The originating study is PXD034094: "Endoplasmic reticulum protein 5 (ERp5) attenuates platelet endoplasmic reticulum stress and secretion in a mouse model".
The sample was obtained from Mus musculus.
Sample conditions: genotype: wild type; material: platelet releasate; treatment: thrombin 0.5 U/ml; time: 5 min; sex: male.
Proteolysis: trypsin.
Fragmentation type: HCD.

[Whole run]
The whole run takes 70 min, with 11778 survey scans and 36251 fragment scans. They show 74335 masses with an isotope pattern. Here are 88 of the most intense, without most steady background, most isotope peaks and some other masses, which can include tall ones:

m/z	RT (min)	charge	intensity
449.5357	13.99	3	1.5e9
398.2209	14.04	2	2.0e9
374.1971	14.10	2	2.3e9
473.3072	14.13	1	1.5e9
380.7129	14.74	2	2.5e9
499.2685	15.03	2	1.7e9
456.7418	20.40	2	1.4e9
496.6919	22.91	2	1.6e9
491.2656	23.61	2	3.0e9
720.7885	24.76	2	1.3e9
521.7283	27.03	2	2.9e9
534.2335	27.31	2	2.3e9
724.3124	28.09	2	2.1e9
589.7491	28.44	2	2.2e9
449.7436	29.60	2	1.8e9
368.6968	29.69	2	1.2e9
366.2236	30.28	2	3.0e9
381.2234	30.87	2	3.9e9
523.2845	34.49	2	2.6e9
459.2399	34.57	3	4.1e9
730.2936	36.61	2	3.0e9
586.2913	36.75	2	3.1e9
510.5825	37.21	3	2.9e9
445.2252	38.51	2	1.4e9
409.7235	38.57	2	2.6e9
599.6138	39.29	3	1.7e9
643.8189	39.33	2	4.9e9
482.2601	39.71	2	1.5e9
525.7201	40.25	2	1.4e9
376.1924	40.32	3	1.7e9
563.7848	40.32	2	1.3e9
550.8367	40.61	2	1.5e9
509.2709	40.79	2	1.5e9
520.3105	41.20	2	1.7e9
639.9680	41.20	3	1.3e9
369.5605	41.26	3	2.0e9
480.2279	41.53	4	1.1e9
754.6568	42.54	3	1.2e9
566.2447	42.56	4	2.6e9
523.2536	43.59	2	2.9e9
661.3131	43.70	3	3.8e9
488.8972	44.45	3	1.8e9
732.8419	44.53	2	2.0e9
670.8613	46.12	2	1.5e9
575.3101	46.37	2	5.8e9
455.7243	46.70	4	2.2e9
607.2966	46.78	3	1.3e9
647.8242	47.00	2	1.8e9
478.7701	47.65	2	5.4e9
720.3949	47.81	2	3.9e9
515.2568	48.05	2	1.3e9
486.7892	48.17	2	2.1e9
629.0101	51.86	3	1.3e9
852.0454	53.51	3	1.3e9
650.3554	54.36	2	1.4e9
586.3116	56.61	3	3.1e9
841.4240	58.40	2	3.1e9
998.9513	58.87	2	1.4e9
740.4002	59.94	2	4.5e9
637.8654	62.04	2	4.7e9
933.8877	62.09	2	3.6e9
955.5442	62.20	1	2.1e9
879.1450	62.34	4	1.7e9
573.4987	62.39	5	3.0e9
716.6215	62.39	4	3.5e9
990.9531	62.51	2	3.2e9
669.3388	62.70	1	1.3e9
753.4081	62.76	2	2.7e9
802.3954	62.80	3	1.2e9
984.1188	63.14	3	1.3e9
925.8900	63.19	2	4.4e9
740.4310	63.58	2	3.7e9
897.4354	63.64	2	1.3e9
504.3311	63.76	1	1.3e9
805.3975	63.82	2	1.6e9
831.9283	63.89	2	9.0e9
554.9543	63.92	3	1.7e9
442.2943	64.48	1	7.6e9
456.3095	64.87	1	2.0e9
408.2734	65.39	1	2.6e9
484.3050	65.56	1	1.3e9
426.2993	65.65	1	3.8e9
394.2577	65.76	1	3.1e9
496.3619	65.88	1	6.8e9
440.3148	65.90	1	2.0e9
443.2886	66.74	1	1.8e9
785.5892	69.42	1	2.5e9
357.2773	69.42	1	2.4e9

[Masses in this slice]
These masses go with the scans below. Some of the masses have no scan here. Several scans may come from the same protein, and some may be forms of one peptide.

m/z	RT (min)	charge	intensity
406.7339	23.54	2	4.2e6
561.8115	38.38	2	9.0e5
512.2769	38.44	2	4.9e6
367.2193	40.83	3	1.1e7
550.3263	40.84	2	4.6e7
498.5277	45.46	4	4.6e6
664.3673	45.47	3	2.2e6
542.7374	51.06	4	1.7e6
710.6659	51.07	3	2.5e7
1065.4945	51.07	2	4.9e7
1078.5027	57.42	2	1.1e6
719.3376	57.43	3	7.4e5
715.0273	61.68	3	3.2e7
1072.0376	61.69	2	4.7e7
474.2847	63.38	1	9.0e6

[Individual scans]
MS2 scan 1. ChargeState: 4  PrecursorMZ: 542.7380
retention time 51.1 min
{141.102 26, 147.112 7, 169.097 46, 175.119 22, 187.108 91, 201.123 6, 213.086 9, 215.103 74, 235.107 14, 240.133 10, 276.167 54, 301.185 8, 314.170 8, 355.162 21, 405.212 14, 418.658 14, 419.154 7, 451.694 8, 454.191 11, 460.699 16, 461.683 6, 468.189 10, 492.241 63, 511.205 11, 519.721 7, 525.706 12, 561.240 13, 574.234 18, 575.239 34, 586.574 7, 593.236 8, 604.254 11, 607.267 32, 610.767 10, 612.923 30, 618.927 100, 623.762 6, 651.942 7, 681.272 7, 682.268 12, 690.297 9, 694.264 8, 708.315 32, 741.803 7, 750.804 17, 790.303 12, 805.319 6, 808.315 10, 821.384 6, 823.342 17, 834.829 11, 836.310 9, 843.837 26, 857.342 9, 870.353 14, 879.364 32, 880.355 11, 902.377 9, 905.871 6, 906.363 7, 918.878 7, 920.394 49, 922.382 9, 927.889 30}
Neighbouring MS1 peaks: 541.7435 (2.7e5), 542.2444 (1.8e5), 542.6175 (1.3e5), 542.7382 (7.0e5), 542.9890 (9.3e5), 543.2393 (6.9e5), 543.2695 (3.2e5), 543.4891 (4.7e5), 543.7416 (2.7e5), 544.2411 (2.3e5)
Match: VDVPAADLSDQVPDTDSETR plus a calcium ion in place of two protons (+37.947 Da), site not determined
Confidence: 90%
Source protein: Complement C3 (C3, P01027)
Fragment ions: y1 at 175.119, y2 at 276.167, y3 at 405.212, y4 at 492.241, y5 at 607.267, y6 at 708.315, y7 at 823.342, y8 at 920.394, y8++ at 460.699, y12++ at 694.264, y13++ at 750.804, y14++ at 808.315, y15++ at 843.837, y16++ at 879.364, y17++ at 927.889, b2 at 215.103, b3 at 314.170, y6-H2O at 690.297, y7-H2O at 805.319, y8-H2O at 902.377, y8-H2O++ at 451.694, y13-H2O++ at 741.803, y15-H2O++ at 834.829, y16-H2O++ at 870.353, y17-H2O++ at 918.878, a2 at 187.108, internal PA-CO at 141.102, internal PA at 169.097, internal LS at 201.123, internal PD at 213.086, internal PAA at 240.133, internal PAAD at 355.162

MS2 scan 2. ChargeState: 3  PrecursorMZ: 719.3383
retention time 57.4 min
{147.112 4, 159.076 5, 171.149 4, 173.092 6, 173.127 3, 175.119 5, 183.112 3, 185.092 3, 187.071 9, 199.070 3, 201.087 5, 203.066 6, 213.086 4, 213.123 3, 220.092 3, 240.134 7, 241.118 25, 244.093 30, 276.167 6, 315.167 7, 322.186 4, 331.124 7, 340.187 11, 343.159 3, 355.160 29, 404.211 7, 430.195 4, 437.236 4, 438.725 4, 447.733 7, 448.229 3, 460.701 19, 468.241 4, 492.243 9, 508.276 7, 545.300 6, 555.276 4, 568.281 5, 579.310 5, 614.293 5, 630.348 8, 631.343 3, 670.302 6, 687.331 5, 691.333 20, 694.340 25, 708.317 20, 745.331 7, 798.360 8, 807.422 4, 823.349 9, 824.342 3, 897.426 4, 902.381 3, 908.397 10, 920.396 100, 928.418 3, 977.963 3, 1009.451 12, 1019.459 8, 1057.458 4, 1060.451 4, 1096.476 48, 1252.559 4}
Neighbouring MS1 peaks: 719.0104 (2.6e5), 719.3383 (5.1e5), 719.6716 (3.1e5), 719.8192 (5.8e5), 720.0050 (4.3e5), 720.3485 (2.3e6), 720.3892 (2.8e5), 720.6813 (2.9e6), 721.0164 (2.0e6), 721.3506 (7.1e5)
Against scan 1, this peptide measures about 11.93 Da lighter. The peaks in common include that scan's y1, y2, y4, y6, y7, y8 and y8++.
Match: [Delta:H(2)C(2)]-VDVPAADLSDQVPDTDSETR
Confidence: 90%
Source protein: Complement C3 (C3, P01027)
Fragment ions: y1 at 175.119, y2 at 276.167, y4 at 492.243, y6 at 708.317, y7 at 823.349, y8 at 920.396, y8++ at 460.701, y9 at 1019.459, b2 at 241.118, b3 at 340.187, b4 at 437.236, b5 at 508.276, b6 at 579.310, b7 at 694.340, b8 at 807.422, y8-H2O at 902.381, a2 at 213.123, internal AD-CO at 159.076, internal PD-CO at 185.092, internal AD at 187.071, internal SD at 203.066, internal PD at 213.086, internal PAA at 240.134, internal DQ at 244.093, internal SDQ at 331.124, internal DQV at 343.159, internal PAAD at 355.160, internal SDQV at 430.195, internal PAADL at 468.241, internal PAADLS at 555.276

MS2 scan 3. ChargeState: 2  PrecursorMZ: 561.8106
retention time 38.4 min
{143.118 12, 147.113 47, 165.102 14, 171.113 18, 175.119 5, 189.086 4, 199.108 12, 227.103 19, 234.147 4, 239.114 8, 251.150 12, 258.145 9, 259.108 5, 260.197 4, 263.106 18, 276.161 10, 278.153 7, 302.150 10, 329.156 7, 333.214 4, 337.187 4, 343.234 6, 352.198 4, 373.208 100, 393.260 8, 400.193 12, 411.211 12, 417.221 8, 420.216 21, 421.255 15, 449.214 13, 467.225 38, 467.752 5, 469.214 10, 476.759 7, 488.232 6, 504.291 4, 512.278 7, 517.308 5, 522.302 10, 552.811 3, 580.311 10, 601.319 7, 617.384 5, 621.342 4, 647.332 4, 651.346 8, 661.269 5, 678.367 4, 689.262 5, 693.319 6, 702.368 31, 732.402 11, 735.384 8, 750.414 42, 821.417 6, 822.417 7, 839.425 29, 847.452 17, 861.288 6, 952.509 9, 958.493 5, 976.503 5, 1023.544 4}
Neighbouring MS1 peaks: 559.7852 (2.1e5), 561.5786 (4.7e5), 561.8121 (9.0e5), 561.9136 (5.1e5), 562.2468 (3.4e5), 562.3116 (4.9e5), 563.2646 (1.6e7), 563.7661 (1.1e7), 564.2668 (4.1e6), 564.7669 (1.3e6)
Match: VAIHTLDPEK
Confidence: 99%
Source protein: Complement C3 (C3, P01027)
Fragment ions: y1 at 147.113, y3 at 373.208, y4 at 488.232, y5 at 601.319, y6 at 702.368, y7 at 839.425, y7++ at 420.216, y8 at 952.509, y8++ at 476.759, y9 at 1023.544, y9++ at 512.278, b2 at 171.113, b4 at 421.255, b5 at 522.302, b7 at 750.414, b9 at 976.503, y2-H2O at 258.145, y7-H2O at 821.417, y7-H2O++ at 411.211, y8-H2O++ at 467.752, b5-H2O at 504.291, b7-H2O at 732.402, b9-H2O at 958.493, a2 at 143.118, a4 at 393.260, p-H2O++ at 552.811, internal PE-CO at 199.108, internal PE at 227.103, internal HT at 239.114, internal IH at 251.150, internal IHT at 352.198, internal HTLD at 467.225

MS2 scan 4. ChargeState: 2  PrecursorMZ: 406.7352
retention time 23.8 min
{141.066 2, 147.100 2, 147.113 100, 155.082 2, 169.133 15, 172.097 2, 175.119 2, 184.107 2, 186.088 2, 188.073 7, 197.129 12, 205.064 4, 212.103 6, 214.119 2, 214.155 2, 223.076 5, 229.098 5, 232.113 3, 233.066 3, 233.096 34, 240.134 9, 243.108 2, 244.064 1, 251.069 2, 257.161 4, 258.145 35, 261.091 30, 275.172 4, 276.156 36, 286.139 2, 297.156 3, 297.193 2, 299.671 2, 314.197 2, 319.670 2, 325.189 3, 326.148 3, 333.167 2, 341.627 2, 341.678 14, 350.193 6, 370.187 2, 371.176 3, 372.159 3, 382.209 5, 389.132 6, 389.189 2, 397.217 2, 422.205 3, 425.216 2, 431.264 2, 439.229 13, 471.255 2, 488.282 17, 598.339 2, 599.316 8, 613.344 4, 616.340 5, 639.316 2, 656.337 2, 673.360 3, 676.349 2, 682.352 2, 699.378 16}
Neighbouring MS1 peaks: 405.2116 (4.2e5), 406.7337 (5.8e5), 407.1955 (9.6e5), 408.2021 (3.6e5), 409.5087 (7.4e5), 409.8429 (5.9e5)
Match: [Delta:H(2)C(2)]-LGQGGVQK
Confidence: 70%
Source protein: Complement C3 (C3, P01027), if the peptide is right
Fragment ions: y1 at 147.113, y2 at 275.172, y4 at 431.264, y5 at 488.282, y6 at 616.340, y7 at 673.360, b2 at 197.129, b3 at 325.189, b4 at 382.209, b5 at 439.229, y2-H2O at 257.161, y2-NH3 at 258.145, y5-NH3 at 471.255, y6-NH3 at 599.316, y7-NH3 at 656.337, b5-NH3 at 422.205, a2 at 169.133, a3 at 297.193, internal GQ at 186.088, internal GGV at 214.119, internal GQG at 243.108

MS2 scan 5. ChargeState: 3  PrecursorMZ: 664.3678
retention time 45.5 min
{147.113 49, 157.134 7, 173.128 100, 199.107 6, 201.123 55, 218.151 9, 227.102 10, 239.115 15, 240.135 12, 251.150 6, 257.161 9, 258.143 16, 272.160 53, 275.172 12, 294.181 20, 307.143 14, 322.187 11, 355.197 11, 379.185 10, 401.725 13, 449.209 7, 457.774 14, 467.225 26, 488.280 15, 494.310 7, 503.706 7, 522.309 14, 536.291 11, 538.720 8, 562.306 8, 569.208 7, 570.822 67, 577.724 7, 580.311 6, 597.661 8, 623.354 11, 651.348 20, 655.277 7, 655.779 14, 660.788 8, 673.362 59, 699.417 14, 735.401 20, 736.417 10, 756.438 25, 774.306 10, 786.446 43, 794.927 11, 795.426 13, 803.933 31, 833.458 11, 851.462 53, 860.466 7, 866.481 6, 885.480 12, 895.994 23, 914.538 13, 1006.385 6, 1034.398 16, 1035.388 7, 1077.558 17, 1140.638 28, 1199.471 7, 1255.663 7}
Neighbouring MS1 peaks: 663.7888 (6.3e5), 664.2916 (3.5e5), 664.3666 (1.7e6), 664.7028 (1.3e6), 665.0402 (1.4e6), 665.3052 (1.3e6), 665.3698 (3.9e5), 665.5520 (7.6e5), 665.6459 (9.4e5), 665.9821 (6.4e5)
Match: TVAIHTLDPEKLGQGGVQK
Confidence: 99%
Source protein: Complement C3 (C3, P01027)
Fragment ions: y1 at 147.113, y2 at 275.172, y5 at 488.280, y7 at 673.362, y8 at 786.446, y9 at 914.538, y9++ at 457.774, y11 at 1140.638, y11++ at 570.822, y12 at 1255.663, y14++ at 735.401, y15++ at 803.933, y16++ at 860.466, y17++ at 895.994, y17+++ at 597.661, b2 at 201.123, b3 at 272.160, b6 at 623.354, b8 at 851.462, b10 at 1077.558, y2-H2O at 257.161, y2-NH3 at 258.143, y11-NH3++ at 562.306, y15-H2O++ at 794.927, b8-H2O at 833.458, a2 at 173.128, internal PE-CO at 199.107, internal PE at 227.102, internal HT at 239.115, internal IH at 251.150, internal AIH at 322.187, internal PEK at 355.197, internal HTLD at 467.225, y15-H2O++ isotope at 795.426

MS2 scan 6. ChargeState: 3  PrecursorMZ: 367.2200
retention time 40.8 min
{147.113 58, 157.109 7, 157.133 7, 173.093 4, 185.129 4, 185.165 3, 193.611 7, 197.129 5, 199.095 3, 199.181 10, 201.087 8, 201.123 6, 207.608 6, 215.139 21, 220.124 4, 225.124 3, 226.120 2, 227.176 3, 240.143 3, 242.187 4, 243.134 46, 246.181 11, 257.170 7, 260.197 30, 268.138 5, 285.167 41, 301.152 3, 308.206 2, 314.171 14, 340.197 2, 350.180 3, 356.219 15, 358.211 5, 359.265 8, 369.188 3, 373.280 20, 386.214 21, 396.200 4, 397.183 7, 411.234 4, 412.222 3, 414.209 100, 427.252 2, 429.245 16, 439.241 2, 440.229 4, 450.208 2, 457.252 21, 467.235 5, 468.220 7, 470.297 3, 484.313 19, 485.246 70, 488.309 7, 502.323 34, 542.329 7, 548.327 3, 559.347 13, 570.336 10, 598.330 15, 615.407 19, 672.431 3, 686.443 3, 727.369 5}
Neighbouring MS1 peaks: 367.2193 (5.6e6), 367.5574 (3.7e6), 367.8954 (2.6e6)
Match: RQEALELIK
Confidence: 99%
Source protein: Complement C3 (C3, P01027)
Fragment ions: y1 at 147.113, y2 at 260.197, y3 at 373.280, y4 at 502.323, y5 at 615.407, y5++ at 308.206, y6 at 686.443, b2 at 285.167, b3 at 414.209, b3++ at 207.608, b4 at 485.246, b5 at 598.330, b6 at 727.369, y2-H2O at 242.187, y4-H2O at 484.313, b2-NH3 at 268.138, b3-H2O at 396.200, b3-NH3 at 397.183, b3-NH3++ at 199.095, b4-H2O at 467.235, b4-NH3 at 468.220, b7-NH3++ at 412.222, a2 at 257.170, a3 at 386.214, a4 at 457.252, a5 at 570.336, internal AL-CO at 157.133, internal EA-CO at 173.093, internal AL at 185.129, internal LI-CO at 199.181, internal EA at 201.087, internal LE-CO at 215.139, internal LE-H2O at 225.124, internal LI at 227.176, internal LE at 243.134, internal EAL at 314.171, internal LEL at 356.219, internal ALEL at 427.252
Further peaks fit a co-eluting peptide: KQTALAELVK (3+), giving y2 at 246.181, b3 at 358.211, y3 at 359.265, b4 at 429.245, y4 at 488.309, b5 at 542.329, y5 at 559.347, y6 at 672.431

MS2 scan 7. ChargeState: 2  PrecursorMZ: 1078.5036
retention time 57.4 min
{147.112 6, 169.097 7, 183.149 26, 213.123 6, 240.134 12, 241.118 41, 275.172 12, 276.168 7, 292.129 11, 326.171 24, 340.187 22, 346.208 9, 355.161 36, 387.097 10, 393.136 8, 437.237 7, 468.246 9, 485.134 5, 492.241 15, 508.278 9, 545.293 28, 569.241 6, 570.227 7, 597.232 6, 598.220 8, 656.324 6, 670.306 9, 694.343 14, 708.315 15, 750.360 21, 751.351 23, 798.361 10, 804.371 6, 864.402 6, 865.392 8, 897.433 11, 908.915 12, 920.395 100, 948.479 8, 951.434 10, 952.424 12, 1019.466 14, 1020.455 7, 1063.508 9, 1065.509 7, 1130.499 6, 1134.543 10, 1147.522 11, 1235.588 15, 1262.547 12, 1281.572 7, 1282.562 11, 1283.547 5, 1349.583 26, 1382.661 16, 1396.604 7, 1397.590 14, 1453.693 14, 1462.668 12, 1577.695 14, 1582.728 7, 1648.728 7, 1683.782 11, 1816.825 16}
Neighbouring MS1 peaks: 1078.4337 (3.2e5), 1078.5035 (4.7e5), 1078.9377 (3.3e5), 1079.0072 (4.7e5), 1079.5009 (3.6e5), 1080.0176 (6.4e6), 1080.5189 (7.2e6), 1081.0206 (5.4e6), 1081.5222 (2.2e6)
Same neutral mass as scan 2, at another charge and at about the same time. Shared peaks include scan 2's b4, b5, b7, y2, y4, y6, y8 and y9.
Match: [Delta:H(2)C(2)]-VDVPAADLSDQVPDTDSETR
Confidence: 85%
Source protein: Complement C3 (C3, P01027)
Fragment ions: y2 at 276.168, y4 at 492.241, y6 at 708.315, y8 at 920.395, y9 at 1019.466, y10 at 1147.522, y11 at 1262.547, y12 at 1349.583, y13 at 1462.668, y14 at 1577.695, y15 at 1648.728, y17 at 1816.825, y17++ at 908.915, b2 at 241.118, b3 at 340.187, b4 at 437.237, b5 at 508.278, b7 at 694.343, y10-NH3 at 1130.499, a2 at 213.123, internal PA at 169.097, internal PAA at 240.134, internal PAAD at 355.161, internal PAADL at 468.246

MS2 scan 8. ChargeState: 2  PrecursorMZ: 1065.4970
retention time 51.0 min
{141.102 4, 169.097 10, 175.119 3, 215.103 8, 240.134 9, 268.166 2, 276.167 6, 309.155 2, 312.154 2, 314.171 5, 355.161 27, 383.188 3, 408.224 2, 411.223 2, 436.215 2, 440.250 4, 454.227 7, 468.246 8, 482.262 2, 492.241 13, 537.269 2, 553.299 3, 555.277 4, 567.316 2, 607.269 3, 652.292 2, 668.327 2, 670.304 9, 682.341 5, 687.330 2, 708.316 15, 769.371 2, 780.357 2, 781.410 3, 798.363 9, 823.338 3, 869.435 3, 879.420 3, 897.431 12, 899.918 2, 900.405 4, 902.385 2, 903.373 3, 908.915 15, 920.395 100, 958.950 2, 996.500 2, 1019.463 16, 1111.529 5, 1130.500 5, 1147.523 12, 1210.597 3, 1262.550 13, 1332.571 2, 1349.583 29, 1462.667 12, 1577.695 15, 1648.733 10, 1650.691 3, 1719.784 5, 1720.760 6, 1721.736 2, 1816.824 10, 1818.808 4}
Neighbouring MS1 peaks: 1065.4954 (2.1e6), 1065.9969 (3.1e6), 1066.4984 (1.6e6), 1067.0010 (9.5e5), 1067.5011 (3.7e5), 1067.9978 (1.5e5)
Relative to scan 7, the neutral mass is about 26.01 Da lighter. The peaks in common include scan 7's y10, y11, y12, y13, y14, y15, y17 and y17++. Shifted by that mass: that scan's b2 to 215.103, b3 to 314.171, b4 to 411.223, b5 to 482.262, b7 to 668.327.
Match: VDVPAADLSDQVPDTDSETR
Confidence: 99%
Source protein: Complement C3 (C3, P01027)
Fragment ions: y1 at 175.119, y2 at 276.167, y4 at 492.241, y5 at 607.269, y6 at 708.316, y7 at 823.338, y8 at 920.395, y9 at 1019.463, y10 at 1147.523, y11 at 1262.550, y12 at 1349.583, y13 at 1462.667, y14 at 1577.695, y15 at 1648.733, y17 at 1816.824, y17++ at 908.915, b2 at 215.103, b3 at 314.171, b4 at 411.223, b5 at 482.262, b6 at 553.299, b7 at 668.327, b8 at 781.410, b11 at 1111.529, b12 at 1210.597, y8-H2O at 902.385, y8-NH3 at 903.373, y10-NH3 at 1130.500, y17-NH3++ at 900.405, internal PA-CO at 141.102, internal PA at 169.097, internal PAA at 240.134, internal VPA at 268.166, internal DVP at 312.154, internal PAAD at 355.161, internal PAADL at 468.246, internal PAADLS at 555.277

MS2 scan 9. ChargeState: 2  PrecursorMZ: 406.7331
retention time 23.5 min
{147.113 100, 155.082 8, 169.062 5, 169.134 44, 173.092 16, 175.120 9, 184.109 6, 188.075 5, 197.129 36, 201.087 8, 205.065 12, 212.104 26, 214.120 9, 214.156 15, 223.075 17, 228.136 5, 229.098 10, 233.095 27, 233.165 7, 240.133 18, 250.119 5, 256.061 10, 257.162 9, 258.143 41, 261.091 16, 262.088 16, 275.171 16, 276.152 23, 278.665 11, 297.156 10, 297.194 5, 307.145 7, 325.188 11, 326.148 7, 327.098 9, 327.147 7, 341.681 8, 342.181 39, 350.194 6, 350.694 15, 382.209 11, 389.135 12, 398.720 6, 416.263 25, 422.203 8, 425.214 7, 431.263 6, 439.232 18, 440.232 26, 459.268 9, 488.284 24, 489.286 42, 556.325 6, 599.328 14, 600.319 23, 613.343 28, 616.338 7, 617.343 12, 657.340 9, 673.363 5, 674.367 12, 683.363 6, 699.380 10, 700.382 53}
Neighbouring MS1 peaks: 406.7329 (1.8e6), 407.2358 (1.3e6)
Relative to scan 5, the neutral mass is about 1178.63 Da lighter. Shared peaks include scan 5's y1, y2, y5 and y7.
Match: [Delta:H(2)C(2)]-LGQGGVQK
Confidence: 90%
Source protein: Complement C3 (C3, P01027)
Fragment ions: y1 at 147.113, y2 at 275.171, y4 at 431.263, y5 at 488.284, y6 at 616.338, y7 at 673.363, b2 at 197.129, b3 at 325.188, b4 at 382.209, b5 at 439.232, y2-H2O at 257.162, y2-NH3 at 258.143, b5-NH3 at 422.203, a2 at 169.134, a3 at 297.194, internal GGV at 214.120

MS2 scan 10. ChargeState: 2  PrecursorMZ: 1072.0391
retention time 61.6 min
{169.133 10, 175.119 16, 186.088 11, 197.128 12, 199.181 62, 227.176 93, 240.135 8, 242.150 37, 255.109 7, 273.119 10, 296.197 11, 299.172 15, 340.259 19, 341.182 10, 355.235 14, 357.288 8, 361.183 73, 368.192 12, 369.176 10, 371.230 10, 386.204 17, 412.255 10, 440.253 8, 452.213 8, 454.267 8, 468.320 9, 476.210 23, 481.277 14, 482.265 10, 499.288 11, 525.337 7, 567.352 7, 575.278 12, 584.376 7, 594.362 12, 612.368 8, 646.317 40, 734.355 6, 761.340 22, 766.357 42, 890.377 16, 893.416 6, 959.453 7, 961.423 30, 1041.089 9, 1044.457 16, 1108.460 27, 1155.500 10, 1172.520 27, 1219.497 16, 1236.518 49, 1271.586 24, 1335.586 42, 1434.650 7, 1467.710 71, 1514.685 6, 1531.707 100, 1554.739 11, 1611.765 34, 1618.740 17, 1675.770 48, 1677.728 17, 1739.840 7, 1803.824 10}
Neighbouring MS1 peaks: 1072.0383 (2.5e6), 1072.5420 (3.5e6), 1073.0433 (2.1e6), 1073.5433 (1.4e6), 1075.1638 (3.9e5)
Match: IILQGSPVVQM[Oxidation]AEDAVDGER
Confidence: 99%
Source protein: Complement C3 (C3, P01027)
Fragment ions: y1 at 175.119, y3 at 361.183, y4 at 476.210, y5 at 575.278, y6 at 646.317, y7 at 761.340, y9 at 961.423, y10 at 1108.460, y11 at 1236.518, y12 at 1335.586, y13 at 1434.650, y14 at 1531.707, y14++ at 766.357, y15 at 1618.740, y16 at 1675.770, y17 at 1803.824, b2 at 227.176, b3 at 340.259, b4 at 468.320, b5 at 525.337, b6 at 612.368, y10-CH4SO at 1044.457, y11-CH4SO at 1172.520, y11-NH3 at 1219.497, y12-CH4SO at 1271.586, y14-CH4SO at 1467.710, y14-NH3 at 1514.685, y14-CH4SO++ at 734.355, y15-CH4SO at 1554.739, y16-CH4SO at 1611.765, y17-H2O++ at 893.416, b6-H2O at 594.362, a2 at 199.181, a6 at 584.376, internal PV-CO at 169.133, internal QG at 186.088, internal PV at 197.128, internal LQ at 242.150, internal QGS-H2O at 255.109, internal QGS at 273.119, internal PVV at 296.197, internal LQG at 299.172, internal GSPV at 341.182, internal ILQ at 355.235, internal LQGS at 386.204, internal ILQG at 412.255

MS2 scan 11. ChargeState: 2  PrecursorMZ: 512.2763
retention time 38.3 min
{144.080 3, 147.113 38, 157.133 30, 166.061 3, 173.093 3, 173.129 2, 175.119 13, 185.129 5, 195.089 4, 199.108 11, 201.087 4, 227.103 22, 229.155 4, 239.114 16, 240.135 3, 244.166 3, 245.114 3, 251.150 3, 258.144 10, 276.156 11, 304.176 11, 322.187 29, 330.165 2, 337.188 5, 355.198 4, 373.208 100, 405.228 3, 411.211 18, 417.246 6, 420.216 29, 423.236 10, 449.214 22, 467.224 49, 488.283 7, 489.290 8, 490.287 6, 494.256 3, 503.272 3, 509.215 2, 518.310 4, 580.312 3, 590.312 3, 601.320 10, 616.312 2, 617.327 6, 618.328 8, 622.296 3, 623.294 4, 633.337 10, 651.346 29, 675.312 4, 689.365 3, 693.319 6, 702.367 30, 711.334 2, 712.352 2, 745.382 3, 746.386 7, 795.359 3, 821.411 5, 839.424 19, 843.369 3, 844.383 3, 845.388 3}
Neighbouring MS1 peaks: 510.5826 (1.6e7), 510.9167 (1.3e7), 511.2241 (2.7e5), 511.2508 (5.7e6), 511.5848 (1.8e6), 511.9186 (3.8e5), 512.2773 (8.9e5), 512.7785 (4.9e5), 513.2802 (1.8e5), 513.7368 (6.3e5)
Relative to scan 3, the neutral mass is about 99.07 Da lighter. The peaks in common include scan 3's y1, y3, y5, y6, y7 and y7++. Shifted by that mass: scan 3's b4 to 322.187 (b3 here), b5 to 423.236 (b4 here), b7 to 651.346 (b6 here).
Match: AIHTLDPEK
Confidence: 99%
Source protein: Complement C3 (C3, P01027)
Fragment ions: y1 at 147.113, y2 at 276.156, y3 at 373.208, y5 at 601.320, y6 at 702.367, y7 at 839.424, y7++ at 420.216, b2 at 185.129, b3 at 322.187, b4 at 423.236, b6 at 651.346, y2-H2O at 258.144, y3-H2O at 355.198, y7-H2O at 821.411, y7-H2O++ at 411.211, b3-H2O at 304.176, b4-H2O at 405.228, b5-H2O at 518.310, b6-H2O at 633.337, a2 at 157.133, p-H2O++ at 503.272, internal PE-CO at 199.108, internal PE at 227.103, internal HT at 239.114, internal IH at 251.150, internal TLD at 330.165, internal HTLD at 467.224

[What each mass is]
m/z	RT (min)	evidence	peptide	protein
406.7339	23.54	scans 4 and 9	[Delta:H(2)C(2)]-LGQGGVQK	C3
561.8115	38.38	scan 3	VAIHTLDPEK	C3
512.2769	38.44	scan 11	AIHTLDPEK	C3
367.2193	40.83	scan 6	RQEALELIK	C3
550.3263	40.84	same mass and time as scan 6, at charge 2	RQEALELIK	C3
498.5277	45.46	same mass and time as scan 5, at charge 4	TVAIHTLDPEKLGQGGVQK	C3
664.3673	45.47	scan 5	TVAIHTLDPEKLGQGGVQK	C3
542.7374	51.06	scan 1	VDVPAADLSDQVPDTDSETR with a calcium ion in place of two protons (+37.947 Da) (unlocalised)	C3
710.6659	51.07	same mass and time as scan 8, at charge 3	VDVPAADLSDQVPDTDSETR	C3
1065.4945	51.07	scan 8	VDVPAADLSDQVPDTDSETR	C3
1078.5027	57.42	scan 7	[Delta:H(2)C(2)]-VDVPAADLSDQVPDTDSETR	C3
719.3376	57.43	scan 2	[Delta:H(2)C(2)]-VDVPAADLSDQVPDTDSETR	C3
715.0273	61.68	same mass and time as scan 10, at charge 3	IILQGSPVVQM[Oxidation]AEDAVDGER	C3
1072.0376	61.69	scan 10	IILQGSPVVQM[Oxidation]AEDAVDGER	C3
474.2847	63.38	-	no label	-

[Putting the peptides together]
- Scans 1, 2, 3, 5, 6, 7, 8, 9, 10 and 11: 7 peptides of Complement C3 (C3, P01027). These scans cover residues 941-999 and 1042-1050 of its 1663 residues. Scan 4 may belong here too.